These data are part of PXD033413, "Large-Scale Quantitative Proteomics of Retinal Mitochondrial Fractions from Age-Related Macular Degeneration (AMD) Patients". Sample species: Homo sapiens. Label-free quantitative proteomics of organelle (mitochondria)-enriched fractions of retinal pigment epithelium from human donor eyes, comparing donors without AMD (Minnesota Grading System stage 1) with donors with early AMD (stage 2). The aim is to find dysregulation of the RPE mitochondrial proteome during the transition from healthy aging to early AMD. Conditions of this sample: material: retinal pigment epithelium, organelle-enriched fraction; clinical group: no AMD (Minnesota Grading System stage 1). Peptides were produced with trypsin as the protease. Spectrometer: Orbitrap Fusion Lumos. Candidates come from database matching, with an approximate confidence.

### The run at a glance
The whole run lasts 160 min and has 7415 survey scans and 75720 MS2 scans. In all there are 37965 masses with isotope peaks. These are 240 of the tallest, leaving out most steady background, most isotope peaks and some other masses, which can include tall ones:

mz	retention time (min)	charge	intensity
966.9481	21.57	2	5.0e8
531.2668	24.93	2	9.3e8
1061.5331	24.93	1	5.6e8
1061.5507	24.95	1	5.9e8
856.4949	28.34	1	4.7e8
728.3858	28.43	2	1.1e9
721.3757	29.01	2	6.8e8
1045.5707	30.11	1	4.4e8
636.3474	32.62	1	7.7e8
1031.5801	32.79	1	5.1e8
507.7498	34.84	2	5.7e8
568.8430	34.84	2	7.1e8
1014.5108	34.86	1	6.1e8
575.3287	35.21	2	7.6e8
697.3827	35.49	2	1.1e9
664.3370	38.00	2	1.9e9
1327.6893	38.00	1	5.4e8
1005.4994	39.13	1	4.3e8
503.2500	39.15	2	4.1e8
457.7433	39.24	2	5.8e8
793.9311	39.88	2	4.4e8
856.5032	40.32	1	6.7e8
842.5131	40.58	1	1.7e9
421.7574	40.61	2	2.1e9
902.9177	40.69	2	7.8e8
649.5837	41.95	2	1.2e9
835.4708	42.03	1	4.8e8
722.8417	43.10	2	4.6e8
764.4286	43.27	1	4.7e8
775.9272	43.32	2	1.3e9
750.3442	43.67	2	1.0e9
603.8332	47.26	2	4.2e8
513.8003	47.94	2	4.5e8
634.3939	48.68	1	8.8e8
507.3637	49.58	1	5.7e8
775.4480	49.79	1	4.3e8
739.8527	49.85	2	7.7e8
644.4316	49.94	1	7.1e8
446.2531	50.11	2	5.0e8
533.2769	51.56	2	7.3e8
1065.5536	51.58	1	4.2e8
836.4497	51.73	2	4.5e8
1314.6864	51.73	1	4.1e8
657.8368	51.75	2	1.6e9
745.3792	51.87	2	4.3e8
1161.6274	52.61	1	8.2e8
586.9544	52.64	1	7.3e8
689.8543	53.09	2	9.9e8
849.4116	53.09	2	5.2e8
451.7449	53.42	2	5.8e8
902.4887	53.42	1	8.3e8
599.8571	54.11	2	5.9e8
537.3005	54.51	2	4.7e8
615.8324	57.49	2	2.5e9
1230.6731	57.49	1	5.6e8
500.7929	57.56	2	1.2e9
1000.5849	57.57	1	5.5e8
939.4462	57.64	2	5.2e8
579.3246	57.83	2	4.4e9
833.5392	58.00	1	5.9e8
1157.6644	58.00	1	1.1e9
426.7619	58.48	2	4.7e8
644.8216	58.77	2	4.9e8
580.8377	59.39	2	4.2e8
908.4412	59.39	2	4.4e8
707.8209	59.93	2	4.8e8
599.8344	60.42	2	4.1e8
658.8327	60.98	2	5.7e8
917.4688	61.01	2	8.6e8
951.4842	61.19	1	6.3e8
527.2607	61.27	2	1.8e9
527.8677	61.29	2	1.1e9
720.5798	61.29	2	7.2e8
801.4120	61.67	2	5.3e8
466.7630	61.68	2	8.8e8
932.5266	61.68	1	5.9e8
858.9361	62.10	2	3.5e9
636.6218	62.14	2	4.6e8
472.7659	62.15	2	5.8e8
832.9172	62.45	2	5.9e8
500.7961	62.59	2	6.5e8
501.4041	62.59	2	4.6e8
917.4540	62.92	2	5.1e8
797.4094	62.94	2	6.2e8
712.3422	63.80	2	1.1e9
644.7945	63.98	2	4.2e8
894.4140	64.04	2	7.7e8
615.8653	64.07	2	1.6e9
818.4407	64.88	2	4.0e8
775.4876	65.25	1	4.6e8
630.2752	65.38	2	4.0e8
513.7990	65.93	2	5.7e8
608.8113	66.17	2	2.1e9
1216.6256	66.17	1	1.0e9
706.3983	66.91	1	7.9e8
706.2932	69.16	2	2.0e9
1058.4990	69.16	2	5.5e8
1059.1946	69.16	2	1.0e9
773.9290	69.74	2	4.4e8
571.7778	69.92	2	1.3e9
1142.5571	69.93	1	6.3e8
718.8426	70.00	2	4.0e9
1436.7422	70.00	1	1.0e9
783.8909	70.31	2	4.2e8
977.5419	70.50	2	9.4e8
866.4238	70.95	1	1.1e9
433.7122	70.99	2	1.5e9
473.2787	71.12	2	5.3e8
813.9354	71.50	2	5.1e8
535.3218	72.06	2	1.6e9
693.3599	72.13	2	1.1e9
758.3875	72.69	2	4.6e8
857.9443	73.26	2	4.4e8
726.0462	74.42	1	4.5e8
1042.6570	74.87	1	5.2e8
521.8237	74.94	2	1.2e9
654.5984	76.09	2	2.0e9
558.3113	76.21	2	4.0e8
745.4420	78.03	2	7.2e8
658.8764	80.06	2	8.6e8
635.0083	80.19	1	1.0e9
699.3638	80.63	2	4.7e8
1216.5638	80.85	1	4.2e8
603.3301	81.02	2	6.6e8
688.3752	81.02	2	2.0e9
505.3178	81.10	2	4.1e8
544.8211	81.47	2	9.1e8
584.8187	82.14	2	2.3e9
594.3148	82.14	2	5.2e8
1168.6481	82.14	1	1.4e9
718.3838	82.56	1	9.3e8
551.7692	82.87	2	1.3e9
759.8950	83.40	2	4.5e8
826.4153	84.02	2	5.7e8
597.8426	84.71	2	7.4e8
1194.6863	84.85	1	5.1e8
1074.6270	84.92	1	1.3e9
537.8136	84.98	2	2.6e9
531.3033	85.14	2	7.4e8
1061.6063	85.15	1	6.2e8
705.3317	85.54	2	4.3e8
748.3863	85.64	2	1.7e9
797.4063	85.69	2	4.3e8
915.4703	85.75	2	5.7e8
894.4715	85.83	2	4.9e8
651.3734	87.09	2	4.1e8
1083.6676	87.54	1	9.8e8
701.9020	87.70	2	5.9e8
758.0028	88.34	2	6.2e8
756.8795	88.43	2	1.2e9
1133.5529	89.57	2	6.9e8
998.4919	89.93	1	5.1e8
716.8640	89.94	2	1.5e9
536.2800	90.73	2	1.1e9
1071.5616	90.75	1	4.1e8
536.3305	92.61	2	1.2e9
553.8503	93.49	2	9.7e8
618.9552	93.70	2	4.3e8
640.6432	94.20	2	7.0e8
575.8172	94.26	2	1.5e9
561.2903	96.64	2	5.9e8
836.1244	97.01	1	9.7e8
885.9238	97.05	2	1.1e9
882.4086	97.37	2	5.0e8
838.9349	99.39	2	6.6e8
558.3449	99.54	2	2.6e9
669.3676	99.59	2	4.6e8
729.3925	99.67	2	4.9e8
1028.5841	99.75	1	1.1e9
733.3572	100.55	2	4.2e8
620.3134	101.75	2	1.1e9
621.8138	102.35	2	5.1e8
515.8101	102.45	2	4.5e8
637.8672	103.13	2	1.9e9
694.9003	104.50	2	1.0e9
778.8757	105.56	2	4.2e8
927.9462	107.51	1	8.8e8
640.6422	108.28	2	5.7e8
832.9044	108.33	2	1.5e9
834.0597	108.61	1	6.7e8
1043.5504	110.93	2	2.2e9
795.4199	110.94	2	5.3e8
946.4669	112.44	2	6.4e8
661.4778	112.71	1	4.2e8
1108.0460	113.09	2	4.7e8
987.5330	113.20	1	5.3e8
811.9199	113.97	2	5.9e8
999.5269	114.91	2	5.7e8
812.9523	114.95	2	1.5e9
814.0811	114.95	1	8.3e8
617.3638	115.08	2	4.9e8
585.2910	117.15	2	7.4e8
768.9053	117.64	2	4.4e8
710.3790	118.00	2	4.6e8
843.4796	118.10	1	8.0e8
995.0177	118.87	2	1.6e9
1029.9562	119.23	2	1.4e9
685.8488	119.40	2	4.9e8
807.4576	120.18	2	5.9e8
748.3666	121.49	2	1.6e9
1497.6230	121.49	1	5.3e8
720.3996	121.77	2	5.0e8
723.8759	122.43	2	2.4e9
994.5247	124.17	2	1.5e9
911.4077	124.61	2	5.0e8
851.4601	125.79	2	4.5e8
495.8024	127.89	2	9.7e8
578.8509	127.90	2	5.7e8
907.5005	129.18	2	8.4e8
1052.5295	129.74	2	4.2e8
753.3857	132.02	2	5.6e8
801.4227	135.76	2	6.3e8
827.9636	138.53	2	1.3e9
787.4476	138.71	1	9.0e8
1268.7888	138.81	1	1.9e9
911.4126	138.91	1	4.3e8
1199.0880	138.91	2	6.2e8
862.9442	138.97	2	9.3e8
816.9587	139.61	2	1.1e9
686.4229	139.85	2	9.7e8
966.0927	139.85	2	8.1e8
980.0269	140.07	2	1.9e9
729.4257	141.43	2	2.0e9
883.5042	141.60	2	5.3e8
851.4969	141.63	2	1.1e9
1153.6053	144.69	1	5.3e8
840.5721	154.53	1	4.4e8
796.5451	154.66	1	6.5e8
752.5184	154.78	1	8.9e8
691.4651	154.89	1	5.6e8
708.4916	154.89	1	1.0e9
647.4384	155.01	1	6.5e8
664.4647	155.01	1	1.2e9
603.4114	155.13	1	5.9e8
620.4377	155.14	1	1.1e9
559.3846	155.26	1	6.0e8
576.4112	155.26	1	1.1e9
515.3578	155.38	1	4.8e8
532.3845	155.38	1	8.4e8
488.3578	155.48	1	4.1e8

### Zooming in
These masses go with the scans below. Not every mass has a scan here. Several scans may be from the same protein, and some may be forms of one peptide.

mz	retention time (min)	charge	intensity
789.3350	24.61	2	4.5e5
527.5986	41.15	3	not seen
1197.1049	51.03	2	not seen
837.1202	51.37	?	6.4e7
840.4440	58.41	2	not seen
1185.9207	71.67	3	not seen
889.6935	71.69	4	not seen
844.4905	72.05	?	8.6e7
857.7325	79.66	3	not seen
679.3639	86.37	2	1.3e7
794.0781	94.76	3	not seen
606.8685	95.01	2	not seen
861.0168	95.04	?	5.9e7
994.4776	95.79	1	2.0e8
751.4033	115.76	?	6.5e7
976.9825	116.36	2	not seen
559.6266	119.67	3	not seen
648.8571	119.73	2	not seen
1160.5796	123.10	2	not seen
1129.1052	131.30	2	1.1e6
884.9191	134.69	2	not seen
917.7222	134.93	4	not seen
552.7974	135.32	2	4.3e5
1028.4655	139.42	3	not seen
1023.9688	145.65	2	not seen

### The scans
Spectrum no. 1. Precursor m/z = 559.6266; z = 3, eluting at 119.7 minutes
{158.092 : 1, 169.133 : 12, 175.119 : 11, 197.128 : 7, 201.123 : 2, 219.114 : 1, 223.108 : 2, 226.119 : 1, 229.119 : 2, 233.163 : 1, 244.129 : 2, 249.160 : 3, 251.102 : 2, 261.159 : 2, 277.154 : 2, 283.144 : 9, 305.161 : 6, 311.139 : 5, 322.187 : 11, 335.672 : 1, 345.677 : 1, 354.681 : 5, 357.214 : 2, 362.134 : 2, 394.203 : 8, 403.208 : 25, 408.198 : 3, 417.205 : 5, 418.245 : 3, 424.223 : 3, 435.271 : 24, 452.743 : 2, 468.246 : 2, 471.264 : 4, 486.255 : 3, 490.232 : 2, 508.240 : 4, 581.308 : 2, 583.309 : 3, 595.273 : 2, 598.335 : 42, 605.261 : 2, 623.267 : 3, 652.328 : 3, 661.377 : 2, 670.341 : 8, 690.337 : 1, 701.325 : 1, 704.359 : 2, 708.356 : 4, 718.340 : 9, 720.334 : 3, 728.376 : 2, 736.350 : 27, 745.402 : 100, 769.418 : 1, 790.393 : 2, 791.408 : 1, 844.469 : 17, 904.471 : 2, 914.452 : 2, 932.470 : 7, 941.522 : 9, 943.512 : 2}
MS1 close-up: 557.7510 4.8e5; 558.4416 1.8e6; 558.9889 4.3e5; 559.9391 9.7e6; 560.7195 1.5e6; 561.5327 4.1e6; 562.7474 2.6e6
Identified fragments: y1 at 175.119; y2 at 322.187; y3 at 435.271; y4 at 598.335; y5 at 745.402; y6 at 844.469; y7 at 941.522; y7(2+) at 471.264; b2 at 229.119; b3 at 357.214; b4 at 486.255; b6 at 736.350; b7(2+) at 417.205; b8 at 932.470; y1-NH3 at 158.092; y2-NH3 at 305.161; y3-NH3 at 418.245; y4-NH3 at 581.308; y5-NH3 at 728.376; b4-H2O at 468.246; b6-H2O at 718.340; b7-H2O(2+) at 408.198; b8-H2O at 914.452; a2 at 201.123; a6 at 708.356; a8 at 904.471; internal PV-CO at 169.133; internal PV at 197.128; internal SY-CO at 223.108; internal LF-CO at 233.163; internal DK at 244.129; internal YL-CO at 249.160; internal SY at 251.102; internal LF at 261.159; internal YL at 277.154; internal FY-CO at 283.144; internal FY at 311.139; internal FYL at 424.223; internal KESY at 508.240
ID: LDKESYPVFYLFR
How sure: high
Other contenders: -
From: Endoplasmic reticulum resident protein 29 (ERP29, P30040)

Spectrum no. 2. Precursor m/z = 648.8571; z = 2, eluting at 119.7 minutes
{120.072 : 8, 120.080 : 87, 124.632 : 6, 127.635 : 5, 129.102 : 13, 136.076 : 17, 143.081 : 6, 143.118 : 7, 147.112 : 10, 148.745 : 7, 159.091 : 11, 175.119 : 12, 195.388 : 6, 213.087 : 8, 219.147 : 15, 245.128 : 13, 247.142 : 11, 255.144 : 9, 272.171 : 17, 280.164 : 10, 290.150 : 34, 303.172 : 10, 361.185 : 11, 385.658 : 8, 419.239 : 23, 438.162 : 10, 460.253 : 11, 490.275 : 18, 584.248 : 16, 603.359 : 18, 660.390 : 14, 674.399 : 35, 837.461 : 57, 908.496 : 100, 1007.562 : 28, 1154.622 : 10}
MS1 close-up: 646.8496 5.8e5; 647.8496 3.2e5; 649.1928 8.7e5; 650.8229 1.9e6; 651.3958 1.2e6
Identified fragments: y1 at 175.119; y2 at 272.171; y3 at 419.239; y4 at 490.275; y5 at 603.359; y6 at 674.399; y7 at 837.461; y8 at 908.496; y9 at 1007.562; y10 at 1154.622; b2 at 143.081; b3 at 290.150; b5 at 460.253; y2-NH3 at 255.144; internal FV-CO at 219.147; internal FP at 245.128; internal FV at 247.142; imm F at 120.080; imm Y at 136.076
ID: AAFVAYALAFPR
How sure: high
Other contenders: -
From: Nicotinate phosphoribosyltransferase (NAPRT, Q6XQN6)

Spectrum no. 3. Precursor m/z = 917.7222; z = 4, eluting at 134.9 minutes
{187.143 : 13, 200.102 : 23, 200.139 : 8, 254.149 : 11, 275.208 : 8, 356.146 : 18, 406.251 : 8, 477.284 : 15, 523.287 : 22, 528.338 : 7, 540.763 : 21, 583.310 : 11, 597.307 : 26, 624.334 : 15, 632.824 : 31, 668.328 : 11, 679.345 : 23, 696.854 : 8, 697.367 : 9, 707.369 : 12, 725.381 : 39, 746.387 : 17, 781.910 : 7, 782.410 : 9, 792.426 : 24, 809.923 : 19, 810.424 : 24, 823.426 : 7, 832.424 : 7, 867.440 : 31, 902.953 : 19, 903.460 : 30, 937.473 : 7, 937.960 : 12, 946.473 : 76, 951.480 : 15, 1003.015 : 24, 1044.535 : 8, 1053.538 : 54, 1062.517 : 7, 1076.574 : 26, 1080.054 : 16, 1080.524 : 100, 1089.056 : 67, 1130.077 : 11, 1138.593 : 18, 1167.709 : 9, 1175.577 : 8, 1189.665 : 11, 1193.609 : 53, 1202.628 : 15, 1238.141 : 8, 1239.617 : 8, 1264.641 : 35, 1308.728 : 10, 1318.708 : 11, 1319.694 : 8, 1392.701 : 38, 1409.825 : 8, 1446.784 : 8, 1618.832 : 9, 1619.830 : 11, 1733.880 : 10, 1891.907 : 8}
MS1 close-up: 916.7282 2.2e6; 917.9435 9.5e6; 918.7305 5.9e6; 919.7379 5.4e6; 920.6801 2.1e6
Identified fragments: y11 at 1264.641; y11(2+) at 632.824; y12 at 1392.701; y12(2+) at 696.854; y13(2+) at 746.387; b16 at 1891.907
ID: QLC[Carbamidomethyl]EVLQNKFGC[Carbamidomethyl]ISTLVSPVQEGNSKSLQVFR picked at isotope +2
How sure: low
Other contenders: -
From: Protein mono-ADP-ribosyltransferase PARP9 (PARP9, Q8IXQ6), if the peptide is right

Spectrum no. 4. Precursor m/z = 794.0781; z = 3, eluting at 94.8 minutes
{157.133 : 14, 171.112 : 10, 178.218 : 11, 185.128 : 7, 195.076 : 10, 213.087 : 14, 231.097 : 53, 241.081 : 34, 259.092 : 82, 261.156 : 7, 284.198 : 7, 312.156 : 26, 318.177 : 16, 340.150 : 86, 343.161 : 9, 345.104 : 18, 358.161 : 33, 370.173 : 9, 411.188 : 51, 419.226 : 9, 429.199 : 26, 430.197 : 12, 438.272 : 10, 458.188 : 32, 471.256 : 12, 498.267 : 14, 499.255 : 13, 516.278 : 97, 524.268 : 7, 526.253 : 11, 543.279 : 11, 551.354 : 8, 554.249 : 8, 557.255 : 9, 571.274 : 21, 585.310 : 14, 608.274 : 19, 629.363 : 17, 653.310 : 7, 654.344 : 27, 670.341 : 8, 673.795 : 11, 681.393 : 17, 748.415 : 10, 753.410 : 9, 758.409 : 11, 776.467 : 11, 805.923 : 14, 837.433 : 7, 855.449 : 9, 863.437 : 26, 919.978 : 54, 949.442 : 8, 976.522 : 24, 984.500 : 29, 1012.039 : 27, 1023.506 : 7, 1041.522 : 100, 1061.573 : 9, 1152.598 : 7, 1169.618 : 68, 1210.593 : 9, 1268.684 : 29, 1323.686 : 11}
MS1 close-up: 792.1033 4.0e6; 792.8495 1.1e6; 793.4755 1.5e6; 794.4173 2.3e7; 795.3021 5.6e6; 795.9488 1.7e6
Identified fragments: y2 at 261.156; y3 at 318.177; y4 at 419.226; y5 at 516.278; y6 at 629.363; y7 at 758.409; y9 at 984.500; y10 at 1041.522; y11 at 1169.618; y11(2+) at 585.310; y12 at 1268.684; y14(2+) at 748.415; y15(2+) at 805.923; y16(2+) at 863.437; y17(2+) at 919.978; y18(2+) at 976.522; y19(2+) at 1012.039; y20(2+) at 1061.573; b2 at 259.092; b3 at 358.161; b4 at 429.199; y5-H2O at 498.267; y5-NH3 at 499.255; y10-H2O at 1023.506; y11-NH3 at 1152.598; b2-H2O at 241.081; b3-H2O at 340.150; b4-H2O at 411.188; b5-H2O at 524.268; a2 at 231.097; internal AI-CO at 157.133; internal VA at 171.112; internal AI at 185.128; internal VAI at 284.198; internal DNL at 343.161; internal DDN at 345.104; internal PTGN at 370.173; internal LDDN at 458.188
ID: EEVAILDDNLVKGPEELPTGNK
How sure: high
Other contenders: -
From: Sodium/iodide cotransporter (SLC5A5, Q92911)

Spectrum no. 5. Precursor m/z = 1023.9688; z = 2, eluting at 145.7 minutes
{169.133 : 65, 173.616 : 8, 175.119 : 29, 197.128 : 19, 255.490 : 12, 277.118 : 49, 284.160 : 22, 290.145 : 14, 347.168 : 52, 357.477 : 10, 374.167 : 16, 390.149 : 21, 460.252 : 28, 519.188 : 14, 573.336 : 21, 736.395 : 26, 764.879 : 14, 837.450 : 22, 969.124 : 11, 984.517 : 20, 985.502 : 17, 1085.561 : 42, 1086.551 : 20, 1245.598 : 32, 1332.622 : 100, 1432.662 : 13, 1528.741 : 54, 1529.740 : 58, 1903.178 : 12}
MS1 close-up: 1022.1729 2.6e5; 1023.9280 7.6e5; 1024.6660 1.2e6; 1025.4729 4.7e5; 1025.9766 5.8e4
Identified fragments: y1 at 175.119; y2 at 290.145; y3 at 347.168; y4 at 460.252; y5 at 573.336; y6 at 736.395; y7 at 837.450; y8 at 984.517; y9 at 1085.561; y10 at 1245.598; y11 at 1332.622; y13 at 1528.741; y13(2+) at 764.879; b3 at 390.149; b4 at 519.188; internal PV-CO at 169.133; internal PV at 197.128; internal FE at 277.118; internal PVS at 284.160; y13 isotope at 1529.740
ID: [Gln->pyro-Glu]-QMFEPVSC[Carbamidomethyl]TFTYLLGDR
How sure: high
Other contenders: -
From: Persulfide dioxygenase ETHE1, mitochondrial (ETHE1, O95571)

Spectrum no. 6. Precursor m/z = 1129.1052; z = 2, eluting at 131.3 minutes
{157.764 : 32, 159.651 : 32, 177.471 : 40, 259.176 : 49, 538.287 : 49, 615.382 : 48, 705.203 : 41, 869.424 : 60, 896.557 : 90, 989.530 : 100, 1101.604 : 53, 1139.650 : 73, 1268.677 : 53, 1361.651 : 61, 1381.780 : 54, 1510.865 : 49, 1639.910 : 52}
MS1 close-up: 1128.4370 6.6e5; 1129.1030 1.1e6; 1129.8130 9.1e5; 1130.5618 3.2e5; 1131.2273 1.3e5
Identified fragments: y5 at 615.382; y8 at 896.557; y10 at 1139.650; y11 at 1268.677; y12 at 1381.780; b9 at 989.530; b12 at 1361.651
ID: GFTEALEKLENEPAIQQVLK
How sure: fairly high
Other contenders: -
From: Peroxisomal acyl-coenzyme A oxidase 2 (ACOX2, Q99424)

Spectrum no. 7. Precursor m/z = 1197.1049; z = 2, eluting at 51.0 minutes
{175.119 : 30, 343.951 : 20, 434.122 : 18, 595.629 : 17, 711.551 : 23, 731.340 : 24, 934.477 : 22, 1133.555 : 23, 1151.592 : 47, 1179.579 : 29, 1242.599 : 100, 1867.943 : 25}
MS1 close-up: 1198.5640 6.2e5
Identified fragments: y1 at 175.119; y11 at 1242.599; y17 at 1867.943; y17(2+) at 934.477; b11 at 1151.592
ID: GPEELPTGNKKPPGFLPTNEDR
How sure: low
Other contenders: -
From: Sodium/iodide cotransporter (SLC5A5, Q92911), if the peptide is right

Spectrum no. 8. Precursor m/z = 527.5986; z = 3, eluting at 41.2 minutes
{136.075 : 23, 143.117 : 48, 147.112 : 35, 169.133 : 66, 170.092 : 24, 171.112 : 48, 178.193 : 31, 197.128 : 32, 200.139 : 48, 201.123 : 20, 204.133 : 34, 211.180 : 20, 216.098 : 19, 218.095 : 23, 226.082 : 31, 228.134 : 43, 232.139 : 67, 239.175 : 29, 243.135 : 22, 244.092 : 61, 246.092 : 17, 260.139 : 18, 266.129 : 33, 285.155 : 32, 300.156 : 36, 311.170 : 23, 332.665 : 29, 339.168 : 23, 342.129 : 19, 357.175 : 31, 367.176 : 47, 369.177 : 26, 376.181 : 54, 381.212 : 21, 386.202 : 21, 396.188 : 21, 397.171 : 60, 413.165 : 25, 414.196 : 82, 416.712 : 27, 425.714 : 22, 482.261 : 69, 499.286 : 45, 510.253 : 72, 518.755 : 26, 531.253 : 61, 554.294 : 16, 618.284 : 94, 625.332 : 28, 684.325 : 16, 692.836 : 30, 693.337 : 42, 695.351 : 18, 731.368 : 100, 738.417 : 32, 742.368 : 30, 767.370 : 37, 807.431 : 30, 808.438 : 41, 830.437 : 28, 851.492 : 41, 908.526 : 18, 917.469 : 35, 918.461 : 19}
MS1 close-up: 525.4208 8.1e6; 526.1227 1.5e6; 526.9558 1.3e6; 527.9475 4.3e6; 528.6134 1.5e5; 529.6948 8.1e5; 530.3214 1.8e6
Identified fragments: y2 at 232.139; y5 at 531.253; y5(2+) at 266.129; y6 at 618.284; y7 at 731.368; y8 at 830.437; y9 at 917.469; y13(2+) at 692.836; y14(2+) at 742.368; b2 at 197.128; b6(2+) at 332.665; b7(2+) at 376.181; b8(2+) at 425.714; b9(2+) at 482.261; y13-NH3(2+) at 684.325; b7-H2O(2+) at 367.176; b8-H2O(2+) at 416.712; a2 at 169.133; y13(2+) isotope at 693.337
ID: PVC[Carbamidomethyl]GLHSVISPSDGR
How sure: high
Other contenders: -
From: Phosphatidylserine decarboxylase proenzyme, mitochondrial (PISD, Q9UG56)

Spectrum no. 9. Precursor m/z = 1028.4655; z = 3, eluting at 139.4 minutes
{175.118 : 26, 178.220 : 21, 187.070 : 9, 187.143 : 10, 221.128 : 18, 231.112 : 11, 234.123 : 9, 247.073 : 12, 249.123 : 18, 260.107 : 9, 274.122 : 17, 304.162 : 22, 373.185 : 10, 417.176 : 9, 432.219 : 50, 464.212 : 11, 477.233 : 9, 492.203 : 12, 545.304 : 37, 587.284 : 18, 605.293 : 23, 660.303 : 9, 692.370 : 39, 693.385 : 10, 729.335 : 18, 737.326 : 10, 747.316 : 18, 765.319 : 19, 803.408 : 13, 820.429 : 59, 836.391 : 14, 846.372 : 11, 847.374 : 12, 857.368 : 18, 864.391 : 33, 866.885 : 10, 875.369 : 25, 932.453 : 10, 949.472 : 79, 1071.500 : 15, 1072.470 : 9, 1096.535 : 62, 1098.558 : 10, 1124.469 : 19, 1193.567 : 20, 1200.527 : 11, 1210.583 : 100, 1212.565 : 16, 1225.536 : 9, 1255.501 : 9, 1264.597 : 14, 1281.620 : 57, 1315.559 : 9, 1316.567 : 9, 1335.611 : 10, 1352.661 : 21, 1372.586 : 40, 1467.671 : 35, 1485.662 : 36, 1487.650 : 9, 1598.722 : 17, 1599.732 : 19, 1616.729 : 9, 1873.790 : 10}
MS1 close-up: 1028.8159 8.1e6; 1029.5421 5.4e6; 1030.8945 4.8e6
Identified fragments: y1 at 175.118; y2 at 304.162; y3 at 432.219; y4 at 545.304; y5 at 692.370; y6 at 820.429; y7 at 949.472; y8 at 1096.535; y9 at 1210.583; y10 at 1281.620; y11 at 1352.661; y12 at 1467.671; y13 at 1598.722; b2 at 249.123; b4 at 477.233; b7 at 875.369; b9 at 1071.500; b10 at 1200.527; b11 at 1315.559; b12 at 1372.586; b13 at 1485.662; b17 at 1873.790; y6-NH3 at 803.408; y7-NH3 at 932.453; y9-NH3 at 1193.567; y10-NH3 at 1264.597; b2-H2O at 231.112; b7-H2O at 857.368; a2 at 221.128; a7 at 847.374; internal DA at 187.070; internal MD at 247.073; b11 isotope at 1316.567; y13 isotope at 1599.732
ID: FTLDC[Carbamidomethyl]THPVEDGIMDAANFEQFLQER
How sure: high
Other contenders: -
From: Large ribosomal subunit protein eL22 (RPL22, P35268)

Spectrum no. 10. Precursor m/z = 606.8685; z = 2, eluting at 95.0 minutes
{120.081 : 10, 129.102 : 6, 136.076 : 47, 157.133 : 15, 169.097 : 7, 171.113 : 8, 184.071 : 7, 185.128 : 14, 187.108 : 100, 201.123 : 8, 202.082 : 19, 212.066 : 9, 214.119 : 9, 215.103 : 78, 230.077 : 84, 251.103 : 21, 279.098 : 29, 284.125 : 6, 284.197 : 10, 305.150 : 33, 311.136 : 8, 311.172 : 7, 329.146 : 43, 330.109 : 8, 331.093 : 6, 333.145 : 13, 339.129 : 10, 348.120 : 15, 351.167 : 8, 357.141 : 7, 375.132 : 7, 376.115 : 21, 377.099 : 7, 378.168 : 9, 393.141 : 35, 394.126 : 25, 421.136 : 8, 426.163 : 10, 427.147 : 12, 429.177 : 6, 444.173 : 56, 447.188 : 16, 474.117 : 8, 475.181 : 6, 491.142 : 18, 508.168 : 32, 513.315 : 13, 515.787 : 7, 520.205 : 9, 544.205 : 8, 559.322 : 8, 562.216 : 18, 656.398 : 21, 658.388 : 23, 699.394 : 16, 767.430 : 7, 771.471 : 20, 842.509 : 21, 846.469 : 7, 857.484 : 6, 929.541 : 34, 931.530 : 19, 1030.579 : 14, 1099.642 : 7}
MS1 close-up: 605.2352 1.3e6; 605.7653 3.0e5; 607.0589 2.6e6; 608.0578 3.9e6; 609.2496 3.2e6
Identified fragments: y5 at 559.322; y6 at 658.388; y7 at 771.471; y8 at 842.509; y9 at 929.541; y11 at 1099.642; b2 at 171.113; b3 at 284.197; y2-H2O at 201.123
ID: LGLSAIVRPSSI
How sure: fairly high
Other contenders: -
From: Phosphatidate cytidylyltransferase, mitochondrial (TAMM41, Q96BW9)

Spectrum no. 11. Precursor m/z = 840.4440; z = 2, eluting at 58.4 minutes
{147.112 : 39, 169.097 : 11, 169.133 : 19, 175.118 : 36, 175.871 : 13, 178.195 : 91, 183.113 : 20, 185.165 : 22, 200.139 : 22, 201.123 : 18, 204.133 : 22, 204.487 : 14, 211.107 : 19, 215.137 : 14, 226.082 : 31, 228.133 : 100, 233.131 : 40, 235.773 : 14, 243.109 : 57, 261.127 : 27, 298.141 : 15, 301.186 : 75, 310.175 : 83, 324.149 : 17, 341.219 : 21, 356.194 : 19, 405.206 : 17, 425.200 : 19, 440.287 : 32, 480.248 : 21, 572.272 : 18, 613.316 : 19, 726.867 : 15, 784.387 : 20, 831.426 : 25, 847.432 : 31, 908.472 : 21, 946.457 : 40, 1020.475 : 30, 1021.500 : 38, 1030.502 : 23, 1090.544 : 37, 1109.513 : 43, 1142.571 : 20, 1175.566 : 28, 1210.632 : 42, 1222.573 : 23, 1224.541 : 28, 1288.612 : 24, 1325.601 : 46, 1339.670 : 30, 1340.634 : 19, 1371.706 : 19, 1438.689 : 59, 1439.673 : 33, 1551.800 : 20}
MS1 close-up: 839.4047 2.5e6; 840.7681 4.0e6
Identified fragments: y1 at 147.112; y2 at 310.175; y3 at 425.200; y7 at 908.472; y10 at 1210.632; y11 at 1339.670; b2 at 228.133; b3 at 341.219; b2-NH3 at 211.107; a2 at 200.139; prec-H2O(2+) at 831.426
ID: LNLESSKQELIDYK
How sure: high
Other contenders: -
From: Golgin subfamily A member 5 (GOLGA5, Q8TBA6)

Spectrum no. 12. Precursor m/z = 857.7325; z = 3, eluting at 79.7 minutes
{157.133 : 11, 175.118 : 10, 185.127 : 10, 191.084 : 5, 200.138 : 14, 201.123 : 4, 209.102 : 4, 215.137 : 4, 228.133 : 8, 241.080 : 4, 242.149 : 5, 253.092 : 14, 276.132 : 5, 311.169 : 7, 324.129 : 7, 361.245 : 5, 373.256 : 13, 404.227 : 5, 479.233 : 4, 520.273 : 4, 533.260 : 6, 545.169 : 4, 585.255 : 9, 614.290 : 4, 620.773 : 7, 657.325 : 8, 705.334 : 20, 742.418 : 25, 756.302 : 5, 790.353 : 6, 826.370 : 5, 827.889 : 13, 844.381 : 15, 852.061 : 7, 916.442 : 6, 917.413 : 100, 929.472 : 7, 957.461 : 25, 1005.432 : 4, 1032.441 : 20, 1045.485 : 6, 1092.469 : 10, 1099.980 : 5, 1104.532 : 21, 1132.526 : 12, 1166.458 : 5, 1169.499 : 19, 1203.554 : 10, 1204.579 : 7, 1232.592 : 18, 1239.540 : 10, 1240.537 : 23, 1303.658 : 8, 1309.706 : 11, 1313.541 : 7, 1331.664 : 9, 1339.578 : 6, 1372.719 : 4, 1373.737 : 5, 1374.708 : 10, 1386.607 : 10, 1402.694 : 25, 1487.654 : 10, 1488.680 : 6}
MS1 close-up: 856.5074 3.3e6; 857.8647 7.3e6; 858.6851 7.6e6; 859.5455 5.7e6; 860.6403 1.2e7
Identified fragments: y1 at 175.118; y3 at 373.256; y6 at 705.334; y8 at 917.413; y9 at 1032.441; y10 at 1169.499; y10(2+) at 585.255; y11 at 1240.537; y11(2+) at 620.773; b5 at 614.290; b7 at 844.381; b8 at 957.461; b8(2+) at 479.233; b9 at 1104.532; b10 at 1232.592; b11 at 1331.664; b12 at 1402.694; b14(2+) at 827.889; b19(2+) at 1099.980; b7-H2O at 826.370; b11-H2O(2+) at 657.325; b17-NH3(2+) at 1005.432; a8 at 929.472; a11 at 1303.658; a12 at 1374.708; prec-NH3(3+) at 852.061; internal QV-CO at 200.138; internal AH at 209.102; internal TL at 215.137; internal QV at 228.133; internal HD at 253.092; internal FQ at 276.132; internal AHD at 324.129; internal PDC[Carbamidomethyl]GD at 545.169
ID: NRDVEETLFQVAHDPDC[Carbamidomethyl]GDVVR
How sure: high
Other contenders: -
From: Phosphatidate cytidylyltransferase, mitochondrial (TAMM41, Q96BW9)

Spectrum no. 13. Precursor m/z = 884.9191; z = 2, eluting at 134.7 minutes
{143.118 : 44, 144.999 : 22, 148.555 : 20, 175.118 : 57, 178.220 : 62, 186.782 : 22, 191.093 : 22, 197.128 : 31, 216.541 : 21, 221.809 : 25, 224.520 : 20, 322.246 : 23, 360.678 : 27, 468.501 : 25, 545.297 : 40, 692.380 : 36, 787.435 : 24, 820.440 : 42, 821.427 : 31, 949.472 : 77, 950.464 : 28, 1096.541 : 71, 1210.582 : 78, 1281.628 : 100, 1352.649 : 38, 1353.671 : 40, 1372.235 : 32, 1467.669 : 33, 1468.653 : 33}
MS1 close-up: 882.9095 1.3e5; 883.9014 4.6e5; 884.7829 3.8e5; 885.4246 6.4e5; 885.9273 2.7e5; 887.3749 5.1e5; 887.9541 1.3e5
Against scan 9, this peptide measures about 1314.55 Da lighter. Shared peaks include that scan's y5, y6, y7, y8, y9, y10, y11 and y12.
Identified fragments: y1 at 175.118; y4 at 545.297; y5 at 692.380; y6 at 820.440; y7 at 949.472; y8 at 1096.541; y9 at 1210.582; y10 at 1281.628; y11 at 1352.649; y12 at 1467.669; a2 at 143.118
ID: GIMDAANFEQFLQER
How sure: high
Other contenders: -
From: Large ribosomal subunit protein eL22 (RPL22, P35268)

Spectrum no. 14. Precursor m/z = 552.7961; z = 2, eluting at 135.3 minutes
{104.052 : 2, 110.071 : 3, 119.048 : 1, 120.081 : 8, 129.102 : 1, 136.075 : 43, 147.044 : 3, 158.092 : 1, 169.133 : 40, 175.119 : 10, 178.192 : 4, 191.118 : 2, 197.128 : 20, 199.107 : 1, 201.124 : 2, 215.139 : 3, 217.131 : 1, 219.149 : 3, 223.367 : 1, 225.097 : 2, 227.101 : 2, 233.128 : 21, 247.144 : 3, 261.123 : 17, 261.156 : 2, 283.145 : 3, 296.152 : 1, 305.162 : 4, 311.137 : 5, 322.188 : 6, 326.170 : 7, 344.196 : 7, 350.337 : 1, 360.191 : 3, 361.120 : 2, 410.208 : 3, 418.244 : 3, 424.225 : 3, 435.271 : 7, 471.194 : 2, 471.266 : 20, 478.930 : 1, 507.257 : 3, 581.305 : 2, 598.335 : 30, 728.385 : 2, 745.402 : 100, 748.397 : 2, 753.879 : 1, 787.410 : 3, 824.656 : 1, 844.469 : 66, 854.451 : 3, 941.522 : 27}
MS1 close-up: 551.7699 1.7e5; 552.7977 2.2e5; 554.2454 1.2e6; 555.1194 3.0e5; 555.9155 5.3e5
Relative to scan 1, this peptide measures about 572.28 Da lighter. The peaks in common include scan 1's y1, y2, y3, y4, y5, y6, y7 and y7(2+). Moved by the same mass: that scan's b8 to 360.191 (b3 here).
Identified fragments: y1 at 175.119; y2 at 322.188; y3 at 435.271; y4 at 598.335; y5 at 745.402; y6 at 844.469; y7 at 941.522; y7(2+) at 471.266; b2 at 261.123; b3 at 360.191; b4 at 507.257; y1-NH3 at 158.092; y2-NH3 at 305.162; y3-NH3 at 418.244; y4-NH3 at 581.305; a2 at 233.128; internal PV-CO at 169.133; internal PV at 197.128; internal VF-CO at 219.149; internal VF at 247.144; internal FY-CO at 283.145; internal FY at 311.137; internal PVF at 344.196; internal VFY at 410.208; internal FYL at 424.225; imm F at 120.081; imm Y at 136.075
ID: YPVFYLFR
How sure: high
Other contenders: -
From: Endoplasmic reticulum resident protein 29 (ERP29, P30040)

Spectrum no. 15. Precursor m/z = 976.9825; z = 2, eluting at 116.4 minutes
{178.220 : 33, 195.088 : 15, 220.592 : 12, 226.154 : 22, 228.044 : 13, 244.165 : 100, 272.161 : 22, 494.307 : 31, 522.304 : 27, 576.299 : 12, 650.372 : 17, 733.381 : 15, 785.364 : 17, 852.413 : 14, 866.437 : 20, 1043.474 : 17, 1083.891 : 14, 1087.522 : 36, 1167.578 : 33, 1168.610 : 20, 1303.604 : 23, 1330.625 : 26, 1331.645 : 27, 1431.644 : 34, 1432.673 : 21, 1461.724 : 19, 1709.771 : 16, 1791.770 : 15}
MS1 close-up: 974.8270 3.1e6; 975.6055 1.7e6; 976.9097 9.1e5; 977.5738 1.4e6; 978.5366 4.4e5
Identified fragments: y2 at 244.165; y9 at 1087.522; y11 at 1303.604; y13 at 1431.644; b3 at 272.161; b5 at 522.304; b7 at 650.372; b9 at 866.437; b12 at 1167.578; b13 at 1330.625; b16 at 1709.771; y2-H2O at 226.154; a5 at 494.307; internal HG at 195.088
ID: GLTLHGATN[Deamidated]GLMYMFTPK
How sure: fairly high
Other contenders: -
From: Sodium- and chloride-dependent transporter XTRP3 (SLC6A20, Q9NP91)

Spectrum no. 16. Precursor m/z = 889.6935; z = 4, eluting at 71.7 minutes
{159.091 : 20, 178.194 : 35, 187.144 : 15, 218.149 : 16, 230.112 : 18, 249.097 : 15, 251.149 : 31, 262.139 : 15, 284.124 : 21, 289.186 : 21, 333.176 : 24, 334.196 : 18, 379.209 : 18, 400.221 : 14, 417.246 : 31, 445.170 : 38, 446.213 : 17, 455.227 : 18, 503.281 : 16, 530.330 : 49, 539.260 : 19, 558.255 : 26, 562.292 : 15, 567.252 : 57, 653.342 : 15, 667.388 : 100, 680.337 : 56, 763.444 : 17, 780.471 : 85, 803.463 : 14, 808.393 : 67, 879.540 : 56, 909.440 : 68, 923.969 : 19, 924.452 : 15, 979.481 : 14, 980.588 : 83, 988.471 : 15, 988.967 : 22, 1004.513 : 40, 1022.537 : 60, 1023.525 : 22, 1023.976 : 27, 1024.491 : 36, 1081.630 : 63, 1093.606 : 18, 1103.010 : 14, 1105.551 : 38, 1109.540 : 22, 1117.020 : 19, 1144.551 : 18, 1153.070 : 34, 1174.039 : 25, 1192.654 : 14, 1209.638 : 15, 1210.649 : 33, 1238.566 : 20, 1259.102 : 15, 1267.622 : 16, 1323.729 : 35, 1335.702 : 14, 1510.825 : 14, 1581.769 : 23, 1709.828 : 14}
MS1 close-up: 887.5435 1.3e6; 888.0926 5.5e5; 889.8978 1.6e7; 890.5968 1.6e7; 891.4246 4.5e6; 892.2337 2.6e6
Identified fragments: y2 at 218.149; y3 at 289.186; y4 at 417.246; y5 at 530.330; y6 at 667.388; y6(2+) at 334.196; y7 at 780.471; y8 at 879.540; y9 at 980.588; y10 at 1081.630; y12 at 1323.729; y20(2+) at 1109.540; y21(2+) at 1153.070; y23(2+) at 1267.622; b5 at 567.252; b6 at 680.337; b7 at 808.393; b8 at 909.440; b8(2+) at 455.227; b9 at 1022.537; b10(2+) at 562.292; b15 at 1581.769; b16 at 1709.828; b18(2+) at 988.471; b19(2+) at 1023.976; b20(2+) at 1117.020; b21(2+) at 1174.039; y4-NH3 at 400.221; y7-NH3 at 763.444; y11-NH3 at 1192.654; y21-NH3(2+) at 1144.551; y23-NH3(2+) at 1259.102; b3-H2O at 284.124; b8-H2O(2+) at 446.213; b9-H2O at 1004.513; b10-H2O at 1105.551; a5 at 539.260; internal QT at 230.112; internal HL at 251.149; internal QHL at 379.209; imm W at 159.091; b18(2+) isotope at 988.967
ID: DSVQHLQTLTQSGADQHEAWNQTTVIHLQAAK
How sure: high
Other contenders: -
From: Peroxisomal acyl-coenzyme A oxidase 2 (ACOX2, Q99424)

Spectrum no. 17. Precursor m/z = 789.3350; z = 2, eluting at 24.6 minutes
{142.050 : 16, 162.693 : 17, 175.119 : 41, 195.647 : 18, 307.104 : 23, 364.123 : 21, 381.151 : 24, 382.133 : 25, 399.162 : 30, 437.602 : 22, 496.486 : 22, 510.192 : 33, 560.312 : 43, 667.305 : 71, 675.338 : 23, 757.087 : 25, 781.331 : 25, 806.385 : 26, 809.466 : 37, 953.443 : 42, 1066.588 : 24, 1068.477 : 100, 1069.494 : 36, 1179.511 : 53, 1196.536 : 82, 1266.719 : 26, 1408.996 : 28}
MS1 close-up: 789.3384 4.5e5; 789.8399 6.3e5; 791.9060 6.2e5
Identified fragments: y1 at 175.119; y4 at 560.312; y5 at 675.338; y6 at 806.385; y7 at 953.443; y8 at 1068.477; y9 at 1196.536; y10(2+) at 667.305; b3 at 382.133; b4 at 510.192; y9-NH3 at 1179.511; b3-H2O at 364.123; internal HQD at 381.151
ID: DEHQDFMDEQKR
How sure: high
Other contenders: -
From: Small ribosomal subunit protein mS33 (MRPS33, Q9Y291)

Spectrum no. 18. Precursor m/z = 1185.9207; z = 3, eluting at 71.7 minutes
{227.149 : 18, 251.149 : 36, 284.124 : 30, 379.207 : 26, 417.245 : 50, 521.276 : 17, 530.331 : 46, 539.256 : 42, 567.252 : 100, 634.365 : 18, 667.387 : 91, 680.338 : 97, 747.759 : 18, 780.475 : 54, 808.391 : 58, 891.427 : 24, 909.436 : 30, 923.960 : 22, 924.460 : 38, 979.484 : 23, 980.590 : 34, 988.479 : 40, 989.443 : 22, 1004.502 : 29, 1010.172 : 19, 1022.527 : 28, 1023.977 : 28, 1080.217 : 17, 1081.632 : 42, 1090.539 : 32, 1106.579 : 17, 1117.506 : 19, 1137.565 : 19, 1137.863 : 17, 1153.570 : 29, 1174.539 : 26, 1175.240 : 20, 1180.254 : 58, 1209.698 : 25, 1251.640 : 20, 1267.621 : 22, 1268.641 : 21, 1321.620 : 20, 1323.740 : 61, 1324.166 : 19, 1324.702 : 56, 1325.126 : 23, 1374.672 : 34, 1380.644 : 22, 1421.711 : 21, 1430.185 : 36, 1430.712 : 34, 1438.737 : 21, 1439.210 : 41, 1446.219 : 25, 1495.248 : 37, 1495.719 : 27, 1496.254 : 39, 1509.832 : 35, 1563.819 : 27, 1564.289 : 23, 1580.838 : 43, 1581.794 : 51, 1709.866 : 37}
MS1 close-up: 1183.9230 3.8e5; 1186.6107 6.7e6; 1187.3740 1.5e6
The same neutral mass as scan 16, in a different charge state and at about the same time. Recurring here: scan 16's y4, y5, y6, y7, y9, y10, y12 and y23(2+).
Identified fragments: y4 at 417.245; y5 at 530.331; y6 at 667.387; y7 at 780.475; y9 at 980.590; y10 at 1081.632; y11 at 1209.698; y12 at 1323.740; y13 at 1509.832; y14 at 1580.838; y15 at 1709.866; y23(2+) at 1267.621; y24(2+) at 1324.166; y25(2+) at 1374.672; y26(2+) at 1438.737; y27(2+) at 1495.248; y28(2+) at 1563.819; b5 at 567.252; b6 at 680.338; b7 at 808.391; b8 at 909.436; b9 at 1022.527; b11 at 1251.640; b19(2+) at 1023.977; y17-NH3(2+) at 979.484; y26-NH3(2+) at 1430.185; b3-H2O at 284.124; b8-H2O at 891.427; b9-H2O at 1004.502; b12-NH3 at 1321.620; a5 at 539.256; prec-NH3(3+) at 1180.254; internal HL at 251.149; internal QHL at 379.207
ID: DSVQHLQTLTQSGADQHEAWNQTTVIHLQAAK
How sure: high
Other contenders: -
From: Peroxisomal acyl-coenzyme A oxidase 2 (ACOX2, Q99424)

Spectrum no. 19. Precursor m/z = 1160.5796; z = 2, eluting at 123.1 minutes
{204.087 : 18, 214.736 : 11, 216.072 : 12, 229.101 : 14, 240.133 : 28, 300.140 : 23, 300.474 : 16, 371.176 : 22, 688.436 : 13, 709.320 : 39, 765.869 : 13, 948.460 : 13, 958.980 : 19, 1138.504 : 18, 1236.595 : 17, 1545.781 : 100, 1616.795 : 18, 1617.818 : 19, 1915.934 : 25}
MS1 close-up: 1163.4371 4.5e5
Identified fragments: y5 at 709.320; y10 at 1236.595; y13 at 1545.781; y14 at 1616.795; y17 at 1915.934; b3-H2O at 240.133; internal PM at 229.101; internal PMA at 300.140; internal PMAA at 371.176
ID: GSLFPMAAPVLVIEADHHMER
How sure: fairly high
Other contenders: -
From: Thymidine kinase 2, mitochondrial (TK2, O00142)

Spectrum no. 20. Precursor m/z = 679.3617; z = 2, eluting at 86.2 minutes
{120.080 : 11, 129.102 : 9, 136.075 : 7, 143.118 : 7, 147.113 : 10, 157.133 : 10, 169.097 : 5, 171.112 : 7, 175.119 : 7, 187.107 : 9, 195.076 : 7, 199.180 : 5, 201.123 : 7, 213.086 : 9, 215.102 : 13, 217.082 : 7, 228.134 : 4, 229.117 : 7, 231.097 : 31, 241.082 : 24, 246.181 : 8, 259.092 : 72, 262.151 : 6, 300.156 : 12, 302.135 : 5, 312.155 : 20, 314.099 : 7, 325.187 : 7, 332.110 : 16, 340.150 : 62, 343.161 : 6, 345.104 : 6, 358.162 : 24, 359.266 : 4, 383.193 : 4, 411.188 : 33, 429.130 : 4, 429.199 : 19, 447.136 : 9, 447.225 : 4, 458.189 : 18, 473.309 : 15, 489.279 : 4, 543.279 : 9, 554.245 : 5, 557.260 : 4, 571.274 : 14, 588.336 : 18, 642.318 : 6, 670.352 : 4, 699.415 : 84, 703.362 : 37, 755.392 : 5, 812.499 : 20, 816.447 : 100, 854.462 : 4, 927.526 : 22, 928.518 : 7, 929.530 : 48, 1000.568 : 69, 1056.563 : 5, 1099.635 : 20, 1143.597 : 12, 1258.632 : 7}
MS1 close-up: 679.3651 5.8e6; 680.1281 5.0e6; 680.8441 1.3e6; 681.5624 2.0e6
Relative to scan 4, this peptide measures about 1022.50 Da lighter. Recurring here: that scan's b2, b3 and b4. Shifted by that mass: scan 4's y11 to 147.113 (y1 here), y12 to 246.181 (y2 here).
Identified fragments: y1 at 147.113; y2 at 246.181; y3 at 359.266; y4 at 473.309; y5 at 588.336; y6 at 703.362; y7 at 816.447; y8 at 929.530; y9 at 1000.568; y10 at 1099.635; b2 at 259.092; b3 at 358.162; b4 at 429.199; y1-H2O at 129.102; b2-H2O at 241.082; b3-H2O at 340.150; b4-H2O at 411.188; a2 at 231.097; internal VA-CO at 143.118; internal VA at 171.112; internal EV-CO at 201.123; internal NL at 228.134; internal EV at 229.117; internal EVA at 300.156; internal DNL at 343.161; internal DDN at 345.104; internal LDDN at 458.189
ID: EEVAILDDNLVK
How sure: high
Other contenders: -
From: Sodium/iodide cotransporter (SLC5A5, Q92911)

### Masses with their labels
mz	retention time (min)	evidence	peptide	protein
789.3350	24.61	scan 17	DEHQDFMDEQKR	MRPS33
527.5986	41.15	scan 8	PVC[Carbamidomethyl]GLHSVISPSDGR	PISD
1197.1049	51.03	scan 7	GPEELPTGNKKPPGFLPTNEDR (uncertain)	SLC5A5, if the peptide is right
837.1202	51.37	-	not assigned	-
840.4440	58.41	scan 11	LNLESSKQELIDYK	GOLGA5
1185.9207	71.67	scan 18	DSVQHLQTLTQSGADQHEAWNQTTVIHLQAAK	ACOX2
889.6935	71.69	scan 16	DSVQHLQTLTQSGADQHEAWNQTTVIHLQAAK	ACOX2
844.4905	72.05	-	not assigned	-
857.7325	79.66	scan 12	NRDVEETLFQVAHDPDC[Carbamidomethyl]GDVVR	TAMM41
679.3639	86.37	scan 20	EEVAILDDNLVK	SLC5A5
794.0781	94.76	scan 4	EEVAILDDNLVKGPEELPTGNK	SLC5A5
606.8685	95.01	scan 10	LGLSAIVRPSSI	TAMM41
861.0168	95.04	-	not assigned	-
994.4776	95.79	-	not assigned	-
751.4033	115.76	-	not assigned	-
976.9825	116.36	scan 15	GLTLHGATN[Deamidated]GLMYMFTPK	SLC6A20
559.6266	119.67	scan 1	LDKESYPVFYLFR	ERP29
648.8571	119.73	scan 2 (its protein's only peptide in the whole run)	AAFVAYALAFPR	NAPRT (rests on one peptide)
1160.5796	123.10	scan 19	GSLFPMAAPVLVIEADHHMER	TK2
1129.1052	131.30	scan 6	GFTEALEKLENEPAIQQVLK	ACOX2
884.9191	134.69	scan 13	GIMDAANFEQFLQER	RPL22
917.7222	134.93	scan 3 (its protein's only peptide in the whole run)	QLC[Carbamidomethyl]EVLQNKFGC[Carbamidomethyl]ISTLVSPVQEGNSKSLQVFR picked at isotope +2 (only a guess)	PARP9, if the peptide is right (rests on one peptide)
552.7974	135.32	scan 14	YPVFYLFR	ERP29
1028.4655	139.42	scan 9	FTLDC[Carbamidomethyl]THPVEDGIMDAANFEQFLQER	RPL22
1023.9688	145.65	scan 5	[Gln->pyro-Glu]-QMFEPVSC[Carbamidomethyl]TFTYLLGDR	ETHE1

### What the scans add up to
- Scans 1 and 14: 2 peptides of Endoplasmic reticulum resident protein 29 (ERP29, P30040). These scans cover residues 110-122 of its 261 residues.
- Scans 4 and 20: 2 peptides of Sodium/iodide cotransporter (SLC5A5, Q92911). These scans cover residues 578-599 of its 643 residues. Scan 7 may belong here too.
- Scans 6, 16 and 18: 2 peptides of Peroxisomal acyl-coenzyme A oxidase 2 (ACOX2, Q99424). These scans cover residues 513-544 and 554-573 of its 681 residues.
- Scans 9 and 13: 2 peptides of Large ribosomal subunit protein eL22 (RPL22, P35268). These scans cover residues 21-46 of its 128 residues.
- Scans 10 and 12: 2 peptides of Phosphatidate cytidylyltransferase, mitochondrial (TAMM41, Q96BW9). These scans cover residues 269-302 of its 452 residues.